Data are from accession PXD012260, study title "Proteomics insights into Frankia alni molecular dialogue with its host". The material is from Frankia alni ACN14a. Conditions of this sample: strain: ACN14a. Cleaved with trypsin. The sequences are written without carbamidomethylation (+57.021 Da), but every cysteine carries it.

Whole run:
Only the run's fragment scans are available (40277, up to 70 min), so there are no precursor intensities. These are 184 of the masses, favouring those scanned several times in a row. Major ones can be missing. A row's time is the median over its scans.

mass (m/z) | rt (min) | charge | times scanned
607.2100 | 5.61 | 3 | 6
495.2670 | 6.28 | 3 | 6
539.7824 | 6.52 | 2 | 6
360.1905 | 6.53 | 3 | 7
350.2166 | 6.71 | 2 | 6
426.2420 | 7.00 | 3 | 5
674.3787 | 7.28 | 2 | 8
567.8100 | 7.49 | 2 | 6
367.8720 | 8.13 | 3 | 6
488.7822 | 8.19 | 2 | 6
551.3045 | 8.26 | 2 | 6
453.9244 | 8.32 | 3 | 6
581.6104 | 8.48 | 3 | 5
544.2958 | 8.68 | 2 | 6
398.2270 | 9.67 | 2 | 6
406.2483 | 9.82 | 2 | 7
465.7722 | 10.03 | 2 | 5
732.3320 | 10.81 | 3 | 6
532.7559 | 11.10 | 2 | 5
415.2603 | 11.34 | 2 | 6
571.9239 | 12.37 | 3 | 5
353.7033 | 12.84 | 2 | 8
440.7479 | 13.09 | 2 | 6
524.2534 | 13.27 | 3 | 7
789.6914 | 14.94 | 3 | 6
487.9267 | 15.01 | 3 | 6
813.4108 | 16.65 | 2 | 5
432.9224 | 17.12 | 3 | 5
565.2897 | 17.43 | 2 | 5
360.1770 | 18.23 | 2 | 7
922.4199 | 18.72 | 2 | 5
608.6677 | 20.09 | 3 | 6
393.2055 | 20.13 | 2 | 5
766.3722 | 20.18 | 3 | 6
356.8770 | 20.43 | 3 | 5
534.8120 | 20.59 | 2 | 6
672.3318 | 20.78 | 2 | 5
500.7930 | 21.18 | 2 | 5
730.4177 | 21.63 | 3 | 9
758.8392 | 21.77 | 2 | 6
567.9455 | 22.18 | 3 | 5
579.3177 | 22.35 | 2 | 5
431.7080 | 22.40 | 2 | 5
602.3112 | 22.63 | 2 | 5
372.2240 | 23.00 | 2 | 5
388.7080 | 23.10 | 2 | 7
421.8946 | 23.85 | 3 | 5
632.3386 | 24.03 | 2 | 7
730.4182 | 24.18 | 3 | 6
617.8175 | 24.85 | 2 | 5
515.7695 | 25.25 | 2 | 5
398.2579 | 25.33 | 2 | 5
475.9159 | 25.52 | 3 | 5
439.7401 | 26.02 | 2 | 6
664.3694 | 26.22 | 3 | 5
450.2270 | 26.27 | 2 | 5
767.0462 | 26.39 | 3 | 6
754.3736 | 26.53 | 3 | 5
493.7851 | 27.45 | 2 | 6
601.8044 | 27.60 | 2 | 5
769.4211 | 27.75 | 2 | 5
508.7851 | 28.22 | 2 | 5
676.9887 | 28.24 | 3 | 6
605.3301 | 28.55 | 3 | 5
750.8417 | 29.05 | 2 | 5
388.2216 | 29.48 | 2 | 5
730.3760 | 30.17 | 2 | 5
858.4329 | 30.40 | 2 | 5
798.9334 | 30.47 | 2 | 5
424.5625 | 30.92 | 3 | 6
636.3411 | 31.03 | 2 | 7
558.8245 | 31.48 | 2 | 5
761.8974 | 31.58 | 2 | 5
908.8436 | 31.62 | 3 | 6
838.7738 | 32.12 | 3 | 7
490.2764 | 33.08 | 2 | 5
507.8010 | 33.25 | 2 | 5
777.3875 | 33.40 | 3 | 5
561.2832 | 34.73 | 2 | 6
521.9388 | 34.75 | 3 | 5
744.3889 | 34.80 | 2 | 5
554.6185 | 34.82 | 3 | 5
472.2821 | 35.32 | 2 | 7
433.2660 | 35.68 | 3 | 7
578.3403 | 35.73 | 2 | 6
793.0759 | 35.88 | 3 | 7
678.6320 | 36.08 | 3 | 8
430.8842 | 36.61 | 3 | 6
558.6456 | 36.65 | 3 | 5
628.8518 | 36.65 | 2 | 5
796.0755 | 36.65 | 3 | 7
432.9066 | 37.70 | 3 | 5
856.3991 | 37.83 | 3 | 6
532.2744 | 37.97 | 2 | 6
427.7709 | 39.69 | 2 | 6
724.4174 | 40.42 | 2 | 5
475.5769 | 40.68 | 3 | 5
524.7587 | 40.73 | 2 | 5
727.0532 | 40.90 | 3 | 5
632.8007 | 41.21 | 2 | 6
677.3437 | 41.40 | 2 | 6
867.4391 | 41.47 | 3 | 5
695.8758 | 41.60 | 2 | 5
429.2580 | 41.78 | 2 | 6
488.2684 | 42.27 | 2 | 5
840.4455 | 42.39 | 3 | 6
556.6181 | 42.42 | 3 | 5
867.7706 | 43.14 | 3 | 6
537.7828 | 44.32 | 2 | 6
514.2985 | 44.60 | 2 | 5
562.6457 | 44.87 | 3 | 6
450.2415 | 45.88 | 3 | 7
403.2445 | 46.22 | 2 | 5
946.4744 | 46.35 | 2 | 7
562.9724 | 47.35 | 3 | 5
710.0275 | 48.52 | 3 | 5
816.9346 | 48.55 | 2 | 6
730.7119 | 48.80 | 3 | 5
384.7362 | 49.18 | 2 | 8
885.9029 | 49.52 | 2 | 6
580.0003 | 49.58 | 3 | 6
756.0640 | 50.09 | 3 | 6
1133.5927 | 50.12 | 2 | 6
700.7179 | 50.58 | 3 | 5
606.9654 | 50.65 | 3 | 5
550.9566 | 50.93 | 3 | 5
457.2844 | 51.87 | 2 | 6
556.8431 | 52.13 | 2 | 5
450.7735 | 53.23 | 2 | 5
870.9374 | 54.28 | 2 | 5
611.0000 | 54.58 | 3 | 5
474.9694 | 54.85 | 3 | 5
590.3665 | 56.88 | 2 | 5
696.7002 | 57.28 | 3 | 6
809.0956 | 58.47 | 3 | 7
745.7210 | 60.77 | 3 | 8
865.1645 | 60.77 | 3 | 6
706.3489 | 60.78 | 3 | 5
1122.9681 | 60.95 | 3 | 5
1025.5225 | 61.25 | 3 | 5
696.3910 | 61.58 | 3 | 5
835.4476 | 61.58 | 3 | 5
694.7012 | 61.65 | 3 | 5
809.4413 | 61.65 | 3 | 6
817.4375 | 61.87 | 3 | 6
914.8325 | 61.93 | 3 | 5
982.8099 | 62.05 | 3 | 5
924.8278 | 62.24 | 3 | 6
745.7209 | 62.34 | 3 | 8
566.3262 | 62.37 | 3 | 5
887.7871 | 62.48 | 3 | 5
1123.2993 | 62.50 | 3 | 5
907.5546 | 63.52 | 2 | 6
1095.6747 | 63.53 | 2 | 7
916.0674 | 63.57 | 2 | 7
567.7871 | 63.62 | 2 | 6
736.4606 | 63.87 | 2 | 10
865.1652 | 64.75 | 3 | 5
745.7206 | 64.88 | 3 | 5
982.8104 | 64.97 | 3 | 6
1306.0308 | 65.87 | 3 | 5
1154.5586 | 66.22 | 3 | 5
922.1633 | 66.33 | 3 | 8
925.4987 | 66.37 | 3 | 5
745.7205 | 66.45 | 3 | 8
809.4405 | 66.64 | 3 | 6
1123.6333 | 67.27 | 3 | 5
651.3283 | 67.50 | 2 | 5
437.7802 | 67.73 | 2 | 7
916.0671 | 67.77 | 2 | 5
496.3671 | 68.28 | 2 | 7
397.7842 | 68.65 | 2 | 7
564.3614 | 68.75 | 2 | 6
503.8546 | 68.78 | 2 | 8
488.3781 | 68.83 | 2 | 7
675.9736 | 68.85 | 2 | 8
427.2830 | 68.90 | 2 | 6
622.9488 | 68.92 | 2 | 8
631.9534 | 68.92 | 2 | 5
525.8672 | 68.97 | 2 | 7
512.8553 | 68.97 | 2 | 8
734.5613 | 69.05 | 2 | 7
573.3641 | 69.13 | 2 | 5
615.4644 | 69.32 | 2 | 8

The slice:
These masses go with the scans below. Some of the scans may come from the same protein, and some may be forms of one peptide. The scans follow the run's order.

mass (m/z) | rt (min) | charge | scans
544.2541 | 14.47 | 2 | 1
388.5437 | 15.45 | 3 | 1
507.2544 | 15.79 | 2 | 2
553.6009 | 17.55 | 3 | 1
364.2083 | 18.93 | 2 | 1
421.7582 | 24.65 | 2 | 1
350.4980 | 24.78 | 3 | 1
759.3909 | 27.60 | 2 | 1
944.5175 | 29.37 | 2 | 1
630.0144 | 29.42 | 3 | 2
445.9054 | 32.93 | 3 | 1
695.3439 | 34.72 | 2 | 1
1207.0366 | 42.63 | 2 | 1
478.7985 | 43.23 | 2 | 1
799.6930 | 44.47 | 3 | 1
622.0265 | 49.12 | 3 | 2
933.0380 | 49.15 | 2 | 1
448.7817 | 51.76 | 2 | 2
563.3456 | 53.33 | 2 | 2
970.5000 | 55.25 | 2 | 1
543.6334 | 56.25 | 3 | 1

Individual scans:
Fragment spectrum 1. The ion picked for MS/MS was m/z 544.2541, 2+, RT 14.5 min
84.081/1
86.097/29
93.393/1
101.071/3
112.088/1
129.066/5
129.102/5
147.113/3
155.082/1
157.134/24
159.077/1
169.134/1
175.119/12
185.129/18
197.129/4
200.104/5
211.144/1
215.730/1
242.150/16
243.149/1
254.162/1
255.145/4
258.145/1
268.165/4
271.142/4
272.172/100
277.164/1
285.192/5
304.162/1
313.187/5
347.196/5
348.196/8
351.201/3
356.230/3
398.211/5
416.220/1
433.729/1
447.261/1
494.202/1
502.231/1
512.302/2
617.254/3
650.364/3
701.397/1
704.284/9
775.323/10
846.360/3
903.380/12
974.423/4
Ions assigned: 175.119: y1, 272.172: y2, 617.254: y5, 704.284: y6, 775.323: y7, 846.360: y8, 903.380: y9, 974.423: y10, 185.129: b2, 242.150: b3, 313.187: b4, 254.162: y2-H2O, 255.145: y2-NH3, 157.134: a2, 285.192: a4, 101.071: int AG-CO, 129.066: int AG, 159.077: int AS, 200.104: int AGA, 271.142: int AGAA, 86.097: imm(L/I), 112.088: imm(R-NH3)
Proposed sequence: LAGAASDDDPR
Match confidence: 99%
From: RNA polymerase sigma factor 70 region 4 type 2 domain-containing protein (FRAAL0117, Q0RUE3)

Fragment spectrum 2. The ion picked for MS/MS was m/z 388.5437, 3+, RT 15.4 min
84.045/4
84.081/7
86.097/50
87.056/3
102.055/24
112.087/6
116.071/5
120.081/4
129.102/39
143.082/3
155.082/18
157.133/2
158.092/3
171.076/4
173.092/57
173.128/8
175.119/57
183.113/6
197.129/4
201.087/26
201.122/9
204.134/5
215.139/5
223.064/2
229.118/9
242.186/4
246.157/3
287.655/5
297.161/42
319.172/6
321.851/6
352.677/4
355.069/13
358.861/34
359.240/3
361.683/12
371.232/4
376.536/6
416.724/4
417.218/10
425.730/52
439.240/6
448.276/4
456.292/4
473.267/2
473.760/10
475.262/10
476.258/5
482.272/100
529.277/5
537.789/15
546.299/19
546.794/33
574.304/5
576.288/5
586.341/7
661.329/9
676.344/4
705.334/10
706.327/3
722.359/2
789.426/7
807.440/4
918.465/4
Ions assigned: 175.119: y1, 297.161: y4^2+, 722.359: y5, 361.683: y5^2+, 425.730: y6^2+, 482.272: y7^2+, 321.851: y7^3+, 546.794: y8^2+, 201.087: b2, 158.092: y1-NH3, 576.288: y4-NH3, 705.334: y5-NH3, 352.677: y5-H2O^2+, 416.724: y6-H2O^2+, 417.218: y6-NH3^2+, 473.267: y7-H2O^2+, 473.760: y7-NH3^2+, 537.789: y8-H2O^2+, 173.092: a2, 242.186: int LK, 371.232: int ELK, 84.045: imm(E-H2O), 84.081: imm(K-NH3), 86.097: imm(L/I), 102.055: imm(E), 112.087: imm(R-NH3), 120.081: imm(F)
Proposed sequence: AELKEFRDR
Match confidence: 99%
From: Pyruvate dehydrogenase E1 component (aceE, Q0RFQ0)

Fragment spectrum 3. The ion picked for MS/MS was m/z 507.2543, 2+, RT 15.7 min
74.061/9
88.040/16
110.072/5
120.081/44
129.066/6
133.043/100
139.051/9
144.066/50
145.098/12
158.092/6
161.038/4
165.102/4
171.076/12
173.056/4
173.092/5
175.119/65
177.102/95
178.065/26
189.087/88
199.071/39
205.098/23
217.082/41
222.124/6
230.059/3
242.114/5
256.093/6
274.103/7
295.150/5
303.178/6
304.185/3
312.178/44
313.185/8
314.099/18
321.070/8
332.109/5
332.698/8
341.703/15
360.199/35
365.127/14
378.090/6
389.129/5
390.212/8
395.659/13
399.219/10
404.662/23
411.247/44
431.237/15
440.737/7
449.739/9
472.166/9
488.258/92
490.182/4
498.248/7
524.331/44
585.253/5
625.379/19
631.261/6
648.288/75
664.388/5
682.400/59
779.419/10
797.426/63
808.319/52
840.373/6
Ions assigned: 175.119: y1, 312.178: y2, 411.247: y3, 524.331: y4, 625.379: y5, 682.400: y6, 341.703: y6^2+, 797.426: y7, 399.219: y7^2+, 449.739: y8^2+, 217.082: b2, 332.109: b3, 389.129: b4, 490.182: b5, 158.092: y1-NH3, 295.150: y2-NH3, 304.185: y5-H2O^2+, 664.388: y6-H2O, 332.698: y6-H2O^2+, 779.419: y7-H2O, 390.212: y7-H2O^2+, 440.737: y8-H2O^2+, 199.071: b2-H2O, 314.099: b3-H2O, 472.166: b5-H2O, 585.253: b6-H2O, 88.040: a1, 189.087: a2, 498.248: p-H2O^2+, 173.056: int DG, 256.093: int TDG-H2O, 274.103: int TDG, 74.061: imm(T), 110.072: imm(H)
Proposed sequence: DTDGTLVHR
Match confidence: 99%
From: Pyruvate dehydrogenase E1 component (aceE, Q0RFQ0)

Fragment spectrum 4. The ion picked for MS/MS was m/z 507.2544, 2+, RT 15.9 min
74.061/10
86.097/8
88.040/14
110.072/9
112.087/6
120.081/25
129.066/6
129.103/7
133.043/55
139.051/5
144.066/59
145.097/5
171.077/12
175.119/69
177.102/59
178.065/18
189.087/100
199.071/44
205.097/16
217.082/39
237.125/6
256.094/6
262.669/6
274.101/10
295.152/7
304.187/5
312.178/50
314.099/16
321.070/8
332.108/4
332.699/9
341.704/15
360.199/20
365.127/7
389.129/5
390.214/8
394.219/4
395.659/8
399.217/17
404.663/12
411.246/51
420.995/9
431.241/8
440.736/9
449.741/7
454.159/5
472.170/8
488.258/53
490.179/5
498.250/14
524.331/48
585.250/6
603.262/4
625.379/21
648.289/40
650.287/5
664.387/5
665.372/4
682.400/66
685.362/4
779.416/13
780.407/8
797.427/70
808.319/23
The same precursor as scan 3 and at about the same time. Shared peaks include that scan's y3, y4, y5, y6, y6^2+, y7, y7^2+ and y8^2+.
Ions assigned: 175.119: y1, 312.178: y2, 411.246: y3, 524.331: y4, 262.669: y4^2+, 625.379: y5, 682.400: y6, 341.704: y6^2+, 797.427: y7, 399.217: y7^2+, 449.741: y8^2+, 217.082: b2, 332.108: b3, 389.129: b4, 490.179: b5, 603.262: b6, 295.152: y2-NH3, 394.219: y3-NH3, 304.187: y5-H2O^2+, 664.387: y6-H2O, 665.372: y6-NH3, 332.699: y6-H2O^2+, 779.416: y7-H2O, 780.407: y7-NH3, 390.214: y7-H2O^2+, 440.736: y8-H2O^2+, 199.071: b2-H2O, 314.099: b3-H2O, 472.170: b5-H2O, 585.250: b6-H2O, 88.040: a1, 189.087: a2, 498.250: p-H2O^2+, 74.061: imm(T), 86.097: imm(L/I), 110.072: imm(H), 112.087: imm(R-NH3)
Proposed sequence: DTDGTLVHR
Match confidence: 99%
From: Pyruvate dehydrogenase E1 component (aceE, Q0RFQ0)

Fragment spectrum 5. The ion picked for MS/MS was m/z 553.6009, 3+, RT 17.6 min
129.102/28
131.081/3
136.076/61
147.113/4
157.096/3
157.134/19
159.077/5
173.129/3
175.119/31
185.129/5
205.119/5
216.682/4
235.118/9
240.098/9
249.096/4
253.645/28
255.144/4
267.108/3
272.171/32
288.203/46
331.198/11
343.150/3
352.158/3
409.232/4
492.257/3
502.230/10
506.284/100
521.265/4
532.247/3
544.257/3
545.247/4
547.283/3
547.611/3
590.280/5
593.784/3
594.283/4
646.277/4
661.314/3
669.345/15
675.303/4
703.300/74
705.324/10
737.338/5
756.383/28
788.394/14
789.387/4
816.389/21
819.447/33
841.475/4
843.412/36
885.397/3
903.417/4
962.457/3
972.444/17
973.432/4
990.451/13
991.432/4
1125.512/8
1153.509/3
Ions assigned: 175.119: y1, 272.171: y2, 409.232: y3, 205.119: y3^2+, 506.284: y4, 253.645: y4^2+, 669.345: y5, 756.383: y6, 843.412: y7, 502.230: b4, 646.277: b6, 703.300: b7, 352.158: b7^2+, 816.389: b8, 903.417: b9, 990.451: b10, 1153.509: b11, 255.144: y2-NH3, 343.150: b7-H2O^2+, 885.397: b9-H2O, 972.444: b10-H2O, 973.432: b10-NH3, 675.303: a7, 788.394: a8, 962.457: a10, 1125.512: a11, 235.118: int PH, 136.076: imm(Y)
Proposed sequence: RESESGGLSSYPHPR
Match confidence: 99%
From: Pyruvate dehydrogenase E1 component (aceE, Q0RFQ0)

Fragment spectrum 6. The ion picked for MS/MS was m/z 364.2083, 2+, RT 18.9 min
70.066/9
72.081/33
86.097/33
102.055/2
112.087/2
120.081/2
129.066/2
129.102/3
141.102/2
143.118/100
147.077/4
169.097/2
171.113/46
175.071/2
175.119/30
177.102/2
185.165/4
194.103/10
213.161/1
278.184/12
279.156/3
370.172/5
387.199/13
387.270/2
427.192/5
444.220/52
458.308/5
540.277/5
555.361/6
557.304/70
Ions assigned: 175.119: y1, 387.199: y3, 444.220: y4, 557.304: y5, 279.156: y5^2+, 171.113: b2, 370.172: y3-NH3, 427.192: y4-NH3, 540.277: y5-NH3, 143.118: a2, 185.165: int VL-CO, 213.161: int VL, 70.066: imm(P), 72.081: imm(V), 86.097: imm(L/I), 112.087: imm(R-NH3)
Proposed sequence: AVLGPDR
Match confidence: 99%
From: Luciferase-like domain-containing protein (FRAAL2905, Q0RLQ5)

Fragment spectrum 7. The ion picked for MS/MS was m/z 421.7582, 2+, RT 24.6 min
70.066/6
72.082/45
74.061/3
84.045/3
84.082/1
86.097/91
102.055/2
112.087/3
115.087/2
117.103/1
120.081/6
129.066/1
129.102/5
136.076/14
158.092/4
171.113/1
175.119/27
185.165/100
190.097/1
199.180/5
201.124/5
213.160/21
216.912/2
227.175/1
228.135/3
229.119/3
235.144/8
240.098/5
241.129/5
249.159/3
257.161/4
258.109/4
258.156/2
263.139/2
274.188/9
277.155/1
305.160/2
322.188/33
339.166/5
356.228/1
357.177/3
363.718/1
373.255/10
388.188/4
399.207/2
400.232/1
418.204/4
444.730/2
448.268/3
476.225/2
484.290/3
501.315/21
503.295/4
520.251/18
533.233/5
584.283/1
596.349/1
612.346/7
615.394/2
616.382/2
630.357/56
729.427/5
Ions assigned: 175.119: y1, 274.188: y2, 373.255: y3, 501.315: y4, 630.357: y5, 729.427: y6, 213.160: b2, 158.092: y1-NH3, 257.161: y2-NH3, 356.228: y3-NH3, 484.290: y4-NH3, 612.346: y5-H2O, 185.165: a2, 201.124: int VE-CO, 228.135: int QV, 229.119: int VE, 240.098: int EQ-H2O, 258.109: int EQ, 339.166: int VEQ-H2O, 357.177: int VEQ, 72.082: imm(V), 84.045: imm(E-H2O), 86.097: imm(L/I), 102.055: imm(E), 112.087: imm(R-NH3)
Proposed sequence: LVEQVVR
Match confidence: 95%
From: Luciferase-like domain-containing protein (FRAAL2905, Q0RLQ5)

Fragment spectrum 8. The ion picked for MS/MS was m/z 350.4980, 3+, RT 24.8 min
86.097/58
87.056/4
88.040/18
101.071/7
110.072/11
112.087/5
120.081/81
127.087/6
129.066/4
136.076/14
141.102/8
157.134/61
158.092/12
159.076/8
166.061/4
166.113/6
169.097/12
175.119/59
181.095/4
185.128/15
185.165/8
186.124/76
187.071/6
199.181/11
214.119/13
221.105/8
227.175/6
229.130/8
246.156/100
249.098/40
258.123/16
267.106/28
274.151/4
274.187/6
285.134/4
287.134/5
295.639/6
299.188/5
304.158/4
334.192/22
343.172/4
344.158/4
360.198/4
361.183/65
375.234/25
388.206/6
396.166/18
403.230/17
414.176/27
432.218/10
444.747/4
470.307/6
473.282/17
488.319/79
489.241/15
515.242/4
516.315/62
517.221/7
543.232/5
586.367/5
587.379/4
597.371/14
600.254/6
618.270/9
Ions assigned: 175.119: y1, 246.156: y2, 361.183: y3, 181.095: y3^2+, 432.218: y4, 489.241: y5, 267.106: b2, 414.176: b3, 618.270: b5, 158.092: y1-NH3, 229.130: y2-NH3, 343.172: y3-H2O, 344.158: y3-NH3, 249.098: b2-H2O, 396.166: b3-H2O, 543.232: b4-H2O, 600.254: b5-H2O, 101.071: int GA-CO, 129.066: int GA, 159.076: int AD-CO, 187.071: int AD, 285.134: int HF, 88.040: imm(D), 110.072: imm(H), 112.087: imm(R-NH3), 120.081: imm(F)
Proposed sequence: EHFFGADAR
Match confidence: 99%
From: Pyruvate dehydrogenase E1 component (aceE, Q0RFQ0)

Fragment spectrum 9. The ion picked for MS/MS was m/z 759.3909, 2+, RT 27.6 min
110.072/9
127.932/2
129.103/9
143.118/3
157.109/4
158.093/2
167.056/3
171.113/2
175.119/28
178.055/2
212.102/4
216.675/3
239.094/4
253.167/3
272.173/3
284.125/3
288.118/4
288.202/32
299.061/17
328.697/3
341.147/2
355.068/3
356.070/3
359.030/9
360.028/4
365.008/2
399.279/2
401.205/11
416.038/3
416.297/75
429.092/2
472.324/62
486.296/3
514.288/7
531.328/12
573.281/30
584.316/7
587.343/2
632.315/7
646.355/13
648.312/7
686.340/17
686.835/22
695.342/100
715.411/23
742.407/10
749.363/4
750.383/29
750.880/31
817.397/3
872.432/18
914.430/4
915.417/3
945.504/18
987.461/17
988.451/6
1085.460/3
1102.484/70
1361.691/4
Ions assigned: 416.297: y3, 531.328: y4, 646.355: y5, 945.504: y8, 1361.691: y12, 573.281: b5, 872.432: b8, 987.461: b9, 1102.484: b10, 686.340: b12^2+, 129.103: y1-H2O, 399.279: y3-NH3, 1085.460: b10-NH3, 750.383: p-H2O^2+, 750.880: p-NH3^2+, 143.118: int VA-CO, 171.113: int VA
Proposed sequence: RMVADLADDDLRK
Match confidence: 99%
From: Pyruvate dehydrogenase E1 component (aceE, Q0RFQ0)

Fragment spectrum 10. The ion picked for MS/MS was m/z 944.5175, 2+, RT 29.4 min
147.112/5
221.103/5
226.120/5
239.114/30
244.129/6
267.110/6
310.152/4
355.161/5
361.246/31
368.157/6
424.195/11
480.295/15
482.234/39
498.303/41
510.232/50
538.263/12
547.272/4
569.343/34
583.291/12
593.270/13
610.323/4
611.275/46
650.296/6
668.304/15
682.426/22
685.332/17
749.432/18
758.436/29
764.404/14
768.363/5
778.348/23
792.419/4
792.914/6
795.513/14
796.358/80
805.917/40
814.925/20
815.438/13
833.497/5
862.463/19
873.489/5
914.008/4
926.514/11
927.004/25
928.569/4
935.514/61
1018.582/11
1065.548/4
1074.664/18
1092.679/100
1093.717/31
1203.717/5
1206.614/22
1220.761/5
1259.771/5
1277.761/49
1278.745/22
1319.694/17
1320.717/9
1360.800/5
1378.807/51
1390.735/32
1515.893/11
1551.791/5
Ions assigned: 147.112: y1, 361.246: y3, 498.303: y4, 569.343: y5, 682.426: y6, 795.513: y7, 1092.679: y10, 1277.761: y12, 1378.807: y13, 758.436: y14^2+, 873.489: y16^2+, 244.129: b3, 510.232: b5, 611.275: b6, 668.304: b7, 796.358: b8, 547.272: b11^2+, 1206.614: b12, 1319.694: b13, 1390.735: b14, 764.404: b15^2+, 814.925: b16^2+, 480.295: y4-H2O, 1074.664: y10-H2O, 1203.717: y11-NH3, 1360.800: y13-H2O, 749.432: y14-H2O^2+, 226.120: b3-H2O, 355.161: b4-H2O, 593.270: b6-H2O, 650.296: b7-H2O, 778.348: b8-H2O, 538.263: b11-H2O^2+, 805.917: b16-H2O^2+, 862.463: b17-H2O^2+, 482.234: a5, 768.363: a8, 935.514: p-H2O^2+, 221.103: int HT-H2O, 239.114: int HT, 267.110: int EH, 310.152: int AHT, 368.157: int TEH, 424.195: int HTGQ
Proposed sequence: AATEHTGQPTVILAHTIK
Match confidence: 99%
From: Pyruvate dehydrogenase E1 component (aceE, Q0RFQ0)

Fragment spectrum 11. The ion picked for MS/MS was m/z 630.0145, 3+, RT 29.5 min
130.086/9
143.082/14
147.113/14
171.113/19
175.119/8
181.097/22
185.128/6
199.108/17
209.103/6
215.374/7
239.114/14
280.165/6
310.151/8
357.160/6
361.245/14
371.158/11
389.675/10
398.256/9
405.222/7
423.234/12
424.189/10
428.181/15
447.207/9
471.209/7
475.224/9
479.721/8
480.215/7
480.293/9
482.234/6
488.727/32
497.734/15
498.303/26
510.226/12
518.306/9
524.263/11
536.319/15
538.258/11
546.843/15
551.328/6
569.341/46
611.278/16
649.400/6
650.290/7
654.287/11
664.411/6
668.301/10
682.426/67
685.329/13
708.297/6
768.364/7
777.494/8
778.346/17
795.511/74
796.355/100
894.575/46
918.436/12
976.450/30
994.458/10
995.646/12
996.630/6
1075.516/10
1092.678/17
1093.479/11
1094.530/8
Same neutral mass as scan 10, at another charge and at about the same time. Recurring here: that scan's b8, y1, y3, y4, y5, y6, y7 and y10.
Ions assigned: 147.113: y1, 361.245: y3, 498.303: y4, 569.341: y5, 682.426: y6, 795.511: y7, 398.256: y7^2+, 894.575: y8, 1092.678: y10, 546.843: y10^2+, 143.082: b2, 510.226: b5, 611.278: b6, 668.301: b7, 796.355: b8, 447.207: b9^2+, 994.458: b10, 497.734: b10^2+, 130.086: y1-NH3, 480.293: y4-H2O, 551.328: y5-H2O, 664.411: y6-H2O, 777.494: y7-H2O, 650.290: b7-H2O, 778.346: b8-H2O, 389.675: b8-H2O^2+, 976.450: b10-H2O, 488.727: b10-H2O^2+, 1075.516: b11-H2O, 538.258: b11-H2O^2+, 482.234: a5, 768.364: a8, 171.113: int PT-CO, 181.097: int PT-H2O, 185.128: int LA, 199.108: int PT, 209.103: int AH, 239.114: int HT, 310.151: int AHT, 423.234: int LAHT
Proposed sequence: AATEHTGQPTVILAHTIK
Match confidence: 99%
From: Pyruvate dehydrogenase E1 component (aceE, Q0RFQ0)

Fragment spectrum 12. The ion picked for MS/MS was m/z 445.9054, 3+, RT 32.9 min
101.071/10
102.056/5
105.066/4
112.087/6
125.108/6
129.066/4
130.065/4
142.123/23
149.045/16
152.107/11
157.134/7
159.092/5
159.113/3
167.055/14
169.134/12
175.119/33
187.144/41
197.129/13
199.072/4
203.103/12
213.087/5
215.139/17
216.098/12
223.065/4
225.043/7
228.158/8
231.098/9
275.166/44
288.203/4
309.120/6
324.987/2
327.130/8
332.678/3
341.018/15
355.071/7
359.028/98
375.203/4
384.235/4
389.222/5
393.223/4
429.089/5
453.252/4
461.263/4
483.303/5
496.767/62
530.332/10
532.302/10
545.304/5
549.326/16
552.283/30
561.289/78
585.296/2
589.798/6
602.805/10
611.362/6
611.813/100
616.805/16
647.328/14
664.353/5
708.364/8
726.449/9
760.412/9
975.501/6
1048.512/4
Ions assigned: 175.119: y1, 549.326: y4, 275.166: y4^2+, 664.353: y5, 332.678: y5^2+, 389.222: y6^2+, 453.252: y7^2+, 496.767: y8^2+, 561.289: y9^2+, 611.813: y10^2+, 215.139: b2, 461.263: y3-NH3, 532.302: y4-NH3, 647.328: y5-NH3, 760.412: y6-NH3, 975.501: y8-NH3, 552.283: y9-H2O^2+, 602.805: y10-H2O^2+, 197.129: b2-H2O, 187.144: a2, 203.103: int TE-CO, 213.087: int TE-H2O, 216.098: int SQ, 231.098: int TE, 101.071: imm(Q), 102.056: imm(E), 112.087: imm(R-NH3)
Proposed sequence: LTESQLDAFRR
Match confidence: 99%
From: Pyruvate dehydrogenase E1 component (aceE, Q0RFQ0)
Likely co-fragmented peptide: VRQVQPVIELR/3 at m/z 446.27, with 288.203: y2, 384.235: b3, 483.303: b4, 530.332: y4, 611.362: b5, 726.449: y6

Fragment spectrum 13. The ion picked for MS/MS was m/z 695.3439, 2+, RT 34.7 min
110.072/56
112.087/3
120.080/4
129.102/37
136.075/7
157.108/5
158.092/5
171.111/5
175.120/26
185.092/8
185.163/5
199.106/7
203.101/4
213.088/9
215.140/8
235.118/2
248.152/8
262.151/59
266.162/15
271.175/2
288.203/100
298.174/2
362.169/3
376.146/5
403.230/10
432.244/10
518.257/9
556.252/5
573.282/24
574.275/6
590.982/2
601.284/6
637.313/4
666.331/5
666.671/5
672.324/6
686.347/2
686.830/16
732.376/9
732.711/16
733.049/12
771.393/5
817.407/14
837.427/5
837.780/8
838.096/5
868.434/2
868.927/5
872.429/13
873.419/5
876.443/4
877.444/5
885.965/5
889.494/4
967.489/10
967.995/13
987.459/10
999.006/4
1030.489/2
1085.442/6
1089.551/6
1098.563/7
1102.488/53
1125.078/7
Compared with scan 9, the neutral mass is about 128.09 Da lighter. Shared peaks include scan 9's b5, b8, b9 and b10. Moved by the same mass: scan 9's y3 to 288.203 (y2 here), y4 to 403.230 (y3 here), y5 to 518.257 (y4 here), y8 to 817.407 (y7 here).
Ions assigned: 175.120: y1, 288.203: y2, 403.230: y3, 518.257: y4, 817.407: y7, 573.282: b5, 872.429: b8, 987.459: b9, 1102.488: b10, 157.108: y1-H2O, 158.092: y1-NH3, 271.175: y2-NH3, 556.252: b5-NH3, 686.830: p-NH3^2+, 171.111: int VA, 112.087: imm(R-NH3)
Proposed sequence: RMVADLADDDLR
Match confidence: 90%
From: Pyruvate dehydrogenase E1 component (aceE, Q0RFQ0)

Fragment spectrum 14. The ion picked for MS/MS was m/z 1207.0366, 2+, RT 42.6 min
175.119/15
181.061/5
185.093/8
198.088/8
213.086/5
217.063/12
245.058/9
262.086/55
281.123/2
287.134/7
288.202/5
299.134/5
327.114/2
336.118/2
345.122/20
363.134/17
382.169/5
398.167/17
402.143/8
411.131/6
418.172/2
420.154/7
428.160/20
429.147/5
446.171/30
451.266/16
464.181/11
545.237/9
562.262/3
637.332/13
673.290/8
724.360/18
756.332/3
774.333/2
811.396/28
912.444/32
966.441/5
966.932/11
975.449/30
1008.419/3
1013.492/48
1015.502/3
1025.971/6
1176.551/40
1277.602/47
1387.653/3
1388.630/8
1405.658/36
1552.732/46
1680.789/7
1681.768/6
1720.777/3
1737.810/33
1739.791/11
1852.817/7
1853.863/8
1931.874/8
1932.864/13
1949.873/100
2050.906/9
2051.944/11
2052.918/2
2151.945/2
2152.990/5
Ions assigned: 175.119: y1, 288.202: y2, 451.266: y3, 637.332: y5, 724.360: y6, 811.396: y7, 912.444: y8, 1013.492: y9, 1176.551: y10, 1277.602: y11, 1405.658: y12, 1552.732: y13, 1680.789: y14, 1737.810: y15, 1852.817: y16, 1949.873: y17, 975.449: y17^2+, 1025.971: y18^2+, 262.086: b2, 363.134: b3, 464.181: b4, 1008.419: b9, 1387.653: y12-H2O, 1388.630: y12-NH3, 1720.777: y15-NH3, 1931.874: y17-H2O, 1932.864: y17-NH3, 966.441: y17-H2O^2+, 966.932: y17-NH3^2+, 198.088: b2-CH4SO, 245.058: b2-NH3, 299.134: b3-CH4SO, 345.122: b3-H2O, 446.171: b4-H2O, 185.093: int PD-CO, 213.086: int PD, 398.167: int PDGQ, 545.237: int PDGQF, 673.290: int PDGQFQ
Proposed sequence: M[Oxidation]NTTPDGQFQTYTTSSGEYIR
Match confidence: 99%
From: Pyruvate dehydrogenase E1 component (aceE, Q0RFQ0)

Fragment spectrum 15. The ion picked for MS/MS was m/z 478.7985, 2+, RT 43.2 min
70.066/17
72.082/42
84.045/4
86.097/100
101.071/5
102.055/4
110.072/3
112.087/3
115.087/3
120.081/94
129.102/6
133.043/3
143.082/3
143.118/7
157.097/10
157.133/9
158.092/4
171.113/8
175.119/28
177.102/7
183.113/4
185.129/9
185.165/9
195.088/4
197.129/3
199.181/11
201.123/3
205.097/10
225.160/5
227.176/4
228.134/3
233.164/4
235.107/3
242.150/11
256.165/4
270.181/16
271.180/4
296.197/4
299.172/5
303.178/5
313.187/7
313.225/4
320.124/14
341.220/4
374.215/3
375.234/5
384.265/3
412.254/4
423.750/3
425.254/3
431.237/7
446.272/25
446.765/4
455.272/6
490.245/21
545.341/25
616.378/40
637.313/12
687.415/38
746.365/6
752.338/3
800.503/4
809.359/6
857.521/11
Ions assigned: 175.119: y1, 375.234: y3, 446.272: y4, 545.341: y5, 616.378: y6, 687.415: y7, 800.503: y8, 857.521: y9, 157.097: b2, 270.181: b3, 341.220: b4, 412.254: b5, 158.092: y1-NH3, 129.102: a2, 313.225: a4, 115.087: int AA-CO, 143.082: int AA, 143.118: int GL-CO, 157.133: int LA-CO, 171.113: int GL, 183.113: int SL-H2O, 185.129: int LA, 201.123: int SL, 242.150: int GLA, 256.165: int LAA, 313.187: int GLAA, 72.082: imm(V), 86.097: imm(L/I), 112.087: imm(R-NH3)
Proposed sequence: VGLAAVASLR
Match confidence: 99%
From: RNA polymerase sigma factor 70 region 4 type 2 domain-containing protein (FRAAL0117, Q0RUE3)
Likely co-fragmented peptide: FGDFPSMR/2 at m/z 478.72, with 205.097: b2, 320.124: b3, 490.245: y4, 637.313: y5, 752.338: y6, 809.359: y7

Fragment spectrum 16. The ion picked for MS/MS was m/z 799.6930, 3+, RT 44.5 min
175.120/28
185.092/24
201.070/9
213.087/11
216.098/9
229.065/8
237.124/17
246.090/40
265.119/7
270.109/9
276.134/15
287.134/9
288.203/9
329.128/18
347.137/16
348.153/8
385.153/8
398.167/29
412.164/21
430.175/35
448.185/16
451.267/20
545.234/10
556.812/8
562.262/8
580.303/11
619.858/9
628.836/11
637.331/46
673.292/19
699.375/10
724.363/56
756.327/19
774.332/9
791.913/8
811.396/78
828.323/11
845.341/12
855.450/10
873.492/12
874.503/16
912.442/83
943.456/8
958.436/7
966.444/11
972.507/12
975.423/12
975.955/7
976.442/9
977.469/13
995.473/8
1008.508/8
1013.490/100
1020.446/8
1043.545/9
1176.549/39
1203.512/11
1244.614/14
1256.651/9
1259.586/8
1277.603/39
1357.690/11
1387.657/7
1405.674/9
Relative to scan 14, this peptide measures about 16.00 Da lighter. Shared peaks include that scan's y5, y6, y7, y8, y9, y10, y11 and y12. Moved by the same mass: scan 14's b2 to 246.090, b3 to 347.137, b4 to 448.185.
Ions assigned: 175.120: y1, 288.203: y2, 451.267: y3, 580.303: y4, 637.331: y5, 724.363: y6, 811.396: y7, 912.442: y8, 1013.490: y9, 1176.549: y10, 1277.603: y11, 1405.674: y12, 246.090: b2, 347.137: b3, 448.185: b4, 545.234: b5, 845.341: b8, 995.473: y9-H2O, 1259.586: y11-H2O, 1387.657: y12-H2O, 966.444: y17-H2O^2+, 229.065: b2-NH3, 329.128: b3-H2O, 430.175: b4-H2O, 828.323: b8-NH3, 1203.512: b11-H2O, 185.092: int PD-CO, 213.087: int PD, 216.098: int NT, 237.124: int TY-CO, 265.119: int TY, 270.109: int PDG, 276.134: int QF, 398.167: int PDGQ, 673.292: int PDGQFQ
Proposed sequence: MNTTPDGQFQTYTTSSGEYIR
Match confidence: 99%
From: Pyruvate dehydrogenase E1 component (aceE, Q0RFQ0)

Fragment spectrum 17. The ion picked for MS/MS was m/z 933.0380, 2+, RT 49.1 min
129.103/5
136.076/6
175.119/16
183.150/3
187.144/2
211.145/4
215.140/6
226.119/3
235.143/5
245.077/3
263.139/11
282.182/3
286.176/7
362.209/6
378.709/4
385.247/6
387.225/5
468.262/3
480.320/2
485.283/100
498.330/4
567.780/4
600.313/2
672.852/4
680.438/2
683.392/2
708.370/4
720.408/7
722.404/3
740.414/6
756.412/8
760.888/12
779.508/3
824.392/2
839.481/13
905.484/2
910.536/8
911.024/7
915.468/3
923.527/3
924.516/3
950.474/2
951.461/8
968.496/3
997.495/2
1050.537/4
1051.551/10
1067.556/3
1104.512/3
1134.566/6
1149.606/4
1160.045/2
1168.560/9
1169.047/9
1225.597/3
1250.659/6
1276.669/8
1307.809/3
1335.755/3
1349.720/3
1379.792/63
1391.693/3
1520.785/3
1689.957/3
Ions assigned: 175.119: y1, 485.283: y5, 600.313: y6, 756.412: y7, 968.496: y9, 1067.556: y10, 740.414: y14^2+, 215.140: b2, 286.176: b3, 385.247: b4, 498.330: b5, 1379.792: b13, 1689.957: b17, 468.262: y5-NH3, 950.474: y9-H2O, 951.461: y9-NH3, 1050.537: y10-NH3, 1149.606: y11-NH3, 1250.659: y12-NH3, 1349.720: y13-NH3, 480.320: b5-H2O, 680.438: b7-H2O, 779.508: b8-H2O, 187.144: a2, 923.527: p-H2O^2+
Proposed sequence: TLAVLVTVVPDRDPAAAR with an M+1 precursor
Match confidence: 99%
From: Luciferase-like domain-containing protein (FRAAL2905, Q0RLQ5)

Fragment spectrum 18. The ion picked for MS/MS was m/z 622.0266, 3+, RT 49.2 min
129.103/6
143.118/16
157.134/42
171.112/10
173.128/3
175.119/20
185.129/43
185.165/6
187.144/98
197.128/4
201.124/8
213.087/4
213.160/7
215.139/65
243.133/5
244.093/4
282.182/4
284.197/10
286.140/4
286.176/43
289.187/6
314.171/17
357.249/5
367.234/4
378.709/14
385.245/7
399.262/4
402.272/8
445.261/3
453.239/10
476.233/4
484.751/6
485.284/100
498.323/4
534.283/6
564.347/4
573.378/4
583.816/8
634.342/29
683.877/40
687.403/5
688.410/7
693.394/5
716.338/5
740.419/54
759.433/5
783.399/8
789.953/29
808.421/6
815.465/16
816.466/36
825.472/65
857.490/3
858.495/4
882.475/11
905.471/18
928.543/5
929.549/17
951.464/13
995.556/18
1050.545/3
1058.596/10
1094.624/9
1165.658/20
Ions assigned: 175.119: y1, 485.284: y5, 378.709: y7^2+, 484.751: y9^2+, 534.283: y10^2+, 583.816: y11^2+, 634.342: y12^2+, 683.877: y13^2+, 740.419: y14^2+, 789.953: y15^2+, 825.472: y16^2+, 215.139: b2, 286.176: b3, 385.245: b4, 951.464: y9-NH3, 476.233: y9-NH3^2+, 816.466: y16-H2O^2+, 197.128: b2-H2O, 367.234: b4-H2O, 187.144: a2, 357.249: a4, 143.118: int AV-CO, 157.134: int LA-CO, 171.112: int AV, 173.128: int VT-CO, 185.129: int LA, 185.165: int VL-CO, 201.124: int VT, 213.087: int PD, 213.160: int VL, 284.197: int LAV, 399.262: int VTVV
Proposed sequence: TLAVLVTVVPDRDPAAAR
Match confidence: 99%
From: Luciferase-like domain-containing protein (FRAAL2905, Q0RLQ5)

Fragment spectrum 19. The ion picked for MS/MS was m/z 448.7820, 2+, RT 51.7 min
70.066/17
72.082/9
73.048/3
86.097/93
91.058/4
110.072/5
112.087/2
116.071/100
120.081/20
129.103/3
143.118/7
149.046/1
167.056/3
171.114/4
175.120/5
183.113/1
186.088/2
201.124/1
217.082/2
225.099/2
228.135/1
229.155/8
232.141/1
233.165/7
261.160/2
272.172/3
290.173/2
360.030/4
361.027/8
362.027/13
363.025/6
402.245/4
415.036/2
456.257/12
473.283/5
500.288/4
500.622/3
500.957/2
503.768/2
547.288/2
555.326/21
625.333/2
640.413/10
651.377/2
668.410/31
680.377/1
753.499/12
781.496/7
Ions assigned: 116.071: y1, 229.155: y2, 456.257: b4, 555.326: b5, 668.410: b6, 781.496: b7, 640.413: a6, 753.499: a7, 70.066: imm(P), 72.082: imm(V), 86.097: imm(L/I), 112.087: imm(R-NH3)
Proposed sequence: RLADVLLP
Match confidence: 98%
From: Luciferase-like domain-containing protein (FRAAL2905, Q0RLQ5)

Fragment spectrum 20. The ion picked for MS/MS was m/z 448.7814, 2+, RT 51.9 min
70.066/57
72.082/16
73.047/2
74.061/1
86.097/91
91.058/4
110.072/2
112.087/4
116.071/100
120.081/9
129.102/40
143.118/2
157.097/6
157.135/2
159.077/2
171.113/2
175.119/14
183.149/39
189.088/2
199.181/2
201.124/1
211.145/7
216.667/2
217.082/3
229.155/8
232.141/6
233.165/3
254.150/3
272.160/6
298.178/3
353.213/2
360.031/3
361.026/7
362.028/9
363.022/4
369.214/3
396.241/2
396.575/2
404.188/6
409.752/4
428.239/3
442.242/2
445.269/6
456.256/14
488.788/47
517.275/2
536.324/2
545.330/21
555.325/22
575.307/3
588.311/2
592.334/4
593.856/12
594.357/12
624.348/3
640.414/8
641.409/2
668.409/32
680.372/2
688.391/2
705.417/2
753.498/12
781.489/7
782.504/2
The same precursor as scan 19 and at about the same time. Recurring here: scan 19's b4, b5, b6, b7, y1 and y2.
Ions assigned: 116.071: y1, 229.155: y2, 456.256: b4, 555.325: b5, 668.409: b6, 781.489: b7, 211.145: y2-H2O, 640.414: a6, 753.498: a7, 70.066: imm(P), 72.082: imm(V), 86.097: imm(L/I), 112.087: imm(R-NH3)
Proposed sequence: RLADVLLP
Match confidence: 98%
From: Luciferase-like domain-containing protein (FRAAL2905, Q0RLQ5)

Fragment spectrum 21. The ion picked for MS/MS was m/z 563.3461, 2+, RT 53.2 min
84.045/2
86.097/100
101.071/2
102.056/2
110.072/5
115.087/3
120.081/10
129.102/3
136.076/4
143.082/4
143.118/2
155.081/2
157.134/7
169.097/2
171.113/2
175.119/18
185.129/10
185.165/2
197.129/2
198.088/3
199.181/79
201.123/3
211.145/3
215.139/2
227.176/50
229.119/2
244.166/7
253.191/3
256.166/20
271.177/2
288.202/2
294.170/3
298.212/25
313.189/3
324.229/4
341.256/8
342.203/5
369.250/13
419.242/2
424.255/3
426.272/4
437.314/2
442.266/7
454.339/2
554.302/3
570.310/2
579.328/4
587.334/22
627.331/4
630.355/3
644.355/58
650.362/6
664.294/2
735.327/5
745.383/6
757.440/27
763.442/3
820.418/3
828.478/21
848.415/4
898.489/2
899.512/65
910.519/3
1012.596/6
Ions assigned: 175.119: y1, 288.202: y2, 419.242: y3, 587.334: y5, 294.170: y5^2+, 644.355: y6, 757.440: y7, 828.478: y8, 899.512: y9, 1012.596: y10, 227.176: b2, 298.212: b3, 369.250: b4, 271.177: y2-NH3, 570.310: y5-NH3, 627.331: y6-NH3, 199.181: a2, 341.256: a4, 115.087: int AA-CO, 143.082: int AA, 143.118: int LG-CO, 155.081: int GP, 157.134: int LA-CO, 169.097: int PA, 171.113: int LG, 185.129: int LA, 256.166: int LAA, 313.189: int AALG, 86.097: imm(L/I)
Proposed sequence: ILAALGPAMLR
Match confidence: 99%
From: Luciferase-like domain-containing protein (FRAAL2905, Q0RLQ5)

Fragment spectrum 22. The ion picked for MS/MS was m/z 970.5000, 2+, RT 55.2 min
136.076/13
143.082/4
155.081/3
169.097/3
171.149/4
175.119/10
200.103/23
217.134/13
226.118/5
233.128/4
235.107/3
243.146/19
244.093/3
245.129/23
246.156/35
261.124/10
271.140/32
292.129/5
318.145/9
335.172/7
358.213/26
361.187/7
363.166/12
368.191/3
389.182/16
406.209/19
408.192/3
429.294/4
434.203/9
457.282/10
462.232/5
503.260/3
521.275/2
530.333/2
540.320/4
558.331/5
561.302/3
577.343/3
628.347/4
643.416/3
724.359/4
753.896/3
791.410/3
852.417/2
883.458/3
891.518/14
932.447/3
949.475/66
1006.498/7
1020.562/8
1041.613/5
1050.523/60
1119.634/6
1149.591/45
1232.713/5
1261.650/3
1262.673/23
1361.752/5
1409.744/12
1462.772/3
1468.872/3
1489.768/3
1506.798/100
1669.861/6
Ions assigned: 175.119: y1, 246.156: y2, 361.187: y3, 462.232: y4, 561.302: y5, 724.359: y6, 852.417: y7, 949.475: y8, 1050.523: y9, 1149.591: y10, 1262.673: y11, 1409.744: y12, 1506.798: y13, 753.896: y13^2+, 1669.861: y14, 143.082: b2, 200.103: b3, 271.140: b4, 434.203: b5, 791.410: b8, 932.447: y8-NH3, 1489.768: y13-NH3, 243.146: a4, 406.209: a5, 217.134: int PF-CO, 226.118: int PQ, 233.128: int YP-CO, 235.107: int AY, 245.129: int PF, 261.124: int YP, 292.129: int QY, 358.213: int PFL, 363.166: int AGAY, 389.182: int PQY, 408.192: int YPF, 457.282: int PFLV, 521.275: int YPFL, 558.331: int PFLVT, 136.076: imm(Y)
Proposed sequence: AAGAYPFLVTPQYVTDAR
Match confidence: 99%
From: Luciferase-like domain-containing protein (FRAAL2905, Q0RLQ5)

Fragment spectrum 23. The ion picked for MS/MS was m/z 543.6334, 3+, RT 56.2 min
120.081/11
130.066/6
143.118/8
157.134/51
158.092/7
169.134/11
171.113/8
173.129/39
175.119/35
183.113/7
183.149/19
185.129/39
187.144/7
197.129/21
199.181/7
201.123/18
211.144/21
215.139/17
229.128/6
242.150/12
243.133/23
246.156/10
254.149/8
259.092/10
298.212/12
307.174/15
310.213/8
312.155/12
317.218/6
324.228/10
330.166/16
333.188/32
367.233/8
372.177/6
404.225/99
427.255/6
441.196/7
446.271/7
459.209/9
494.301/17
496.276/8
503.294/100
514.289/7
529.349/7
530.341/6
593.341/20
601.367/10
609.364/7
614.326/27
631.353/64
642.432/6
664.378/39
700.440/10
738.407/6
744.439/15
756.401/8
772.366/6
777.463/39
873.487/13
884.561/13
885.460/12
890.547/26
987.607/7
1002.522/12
Ions assigned: 175.119: y1, 246.156: y2, 333.188: y3, 404.225: y4, 503.294: y5, 631.353: y6, 744.439: y7, 873.487: y8, 1002.522: y9, 185.129: b2, 298.212: b3, 427.255: b4, 514.289: b5, 885.460: b8, 158.092: y1-NH3, 229.128: y2-NH3, 614.326: y6-NH3, 307.174: y6-H2O^2+, 496.276: b5-H2O, 609.364: b6-H2O, 738.407: b7-H2O, 157.134: a2, 143.118: int VA-CO, 171.113: int VA, 173.129: int SL-CO, 183.113: int SL-H2O, 201.123: int SL, 215.139: int LE-CO, 242.150: int LQ, 243.133: int LE, 259.092: int EE, 312.155: int LES-H2O, 330.166: int LES, 372.177: int LEE, 459.209: int ESLE
Proposed sequence: ALLESLEELQVASAR
Match confidence: 99%
From: RNA polymerase sigma factor 70 region 4 type 2 domain-containing protein (FRAAL0117, Q0RUE3)

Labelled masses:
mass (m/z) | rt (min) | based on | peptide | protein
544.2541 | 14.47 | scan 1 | LAGAASDDDPR | RNA polymerase sigma factor 70 region 4 type 2 domain-containing protein (Q0RUE3)
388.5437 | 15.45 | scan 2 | AELKEFRDR | aceE
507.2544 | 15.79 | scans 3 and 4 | DTDGTLVHR | aceE
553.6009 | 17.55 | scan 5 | RESESGGLSSYPHPR | aceE
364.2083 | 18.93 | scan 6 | AVLGPDR | Luciferase-like domain-containing protein (Q0RLQ5)
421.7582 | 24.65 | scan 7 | LVEQVVR | Luciferase-like domain-containing protein (Q0RLQ5)
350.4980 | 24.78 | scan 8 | EHFFGADAR | aceE
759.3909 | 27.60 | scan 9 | RMVADLADDDLRK | aceE
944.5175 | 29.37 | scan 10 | AATEHTGQPTVILAHTIK | aceE
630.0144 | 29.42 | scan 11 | AATEHTGQPTVILAHTIK | aceE
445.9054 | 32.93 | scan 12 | LTESQLDAFRR | aceE
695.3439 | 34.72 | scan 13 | RMVADLADDDLR | aceE
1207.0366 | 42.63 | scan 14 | M[Oxidation]NTTPDGQFQTYTTSSGEYIR | aceE
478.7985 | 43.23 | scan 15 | VGLAAVASLR | RNA polymerase sigma factor 70 region 4 type 2 domain-containing protein (Q0RUE3)
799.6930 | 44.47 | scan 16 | MNTTPDGQFQTYTTSSGEYIR | aceE
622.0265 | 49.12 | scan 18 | TLAVLVTVVPDRDPAAAR | Luciferase-like domain-containing protein (Q0RLQ5)
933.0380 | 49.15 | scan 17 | TLAVLVTVVPDRDPAAAR with an M+1 precursor | Luciferase-like domain-containing protein (Q0RLQ5)
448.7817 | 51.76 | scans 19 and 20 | RLADVLLP | Luciferase-like domain-containing protein (Q0RLQ5)
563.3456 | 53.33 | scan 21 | ILAALGPAMLR | Luciferase-like domain-containing protein (Q0RLQ5)
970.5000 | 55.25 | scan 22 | AAGAYPFLVTPQYVTDAR | Luciferase-like domain-containing protein (Q0RLQ5)
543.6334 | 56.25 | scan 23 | ALLESLEELQVASAR | RNA polymerase sigma factor 70 region 4 type 2 domain-containing protein (Q0RUE3)

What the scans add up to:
- Scans 1, 15 and 23: 3 peptides of RNA polymerase sigma factor 70 region 4 type 2 domain-containing protein (FRAAL0117, Q0RUE3). These scans cover residues 6-41 of its 73 residues.
- Scans 2, 3, 4, 5, 8, 9, 10, 11, 12, 13, 14 and 16: 9 peptides of Pyruvate dehydrogenase E1 component (aceE, Q0RFQ0). These scans cover residues 177-201, 325-363, 366-378, 395-412 and 435-443 of its 926 residues.
- Scans 6, 7, 17, 18, 19, 20, 21 and 22: 6 peptides of Luciferase-like domain-containing protein (FRAAL2905, Q0RLQ5). These scans cover residues 50-56, 129-139, 145-187 and 271-278 of its 278 residues.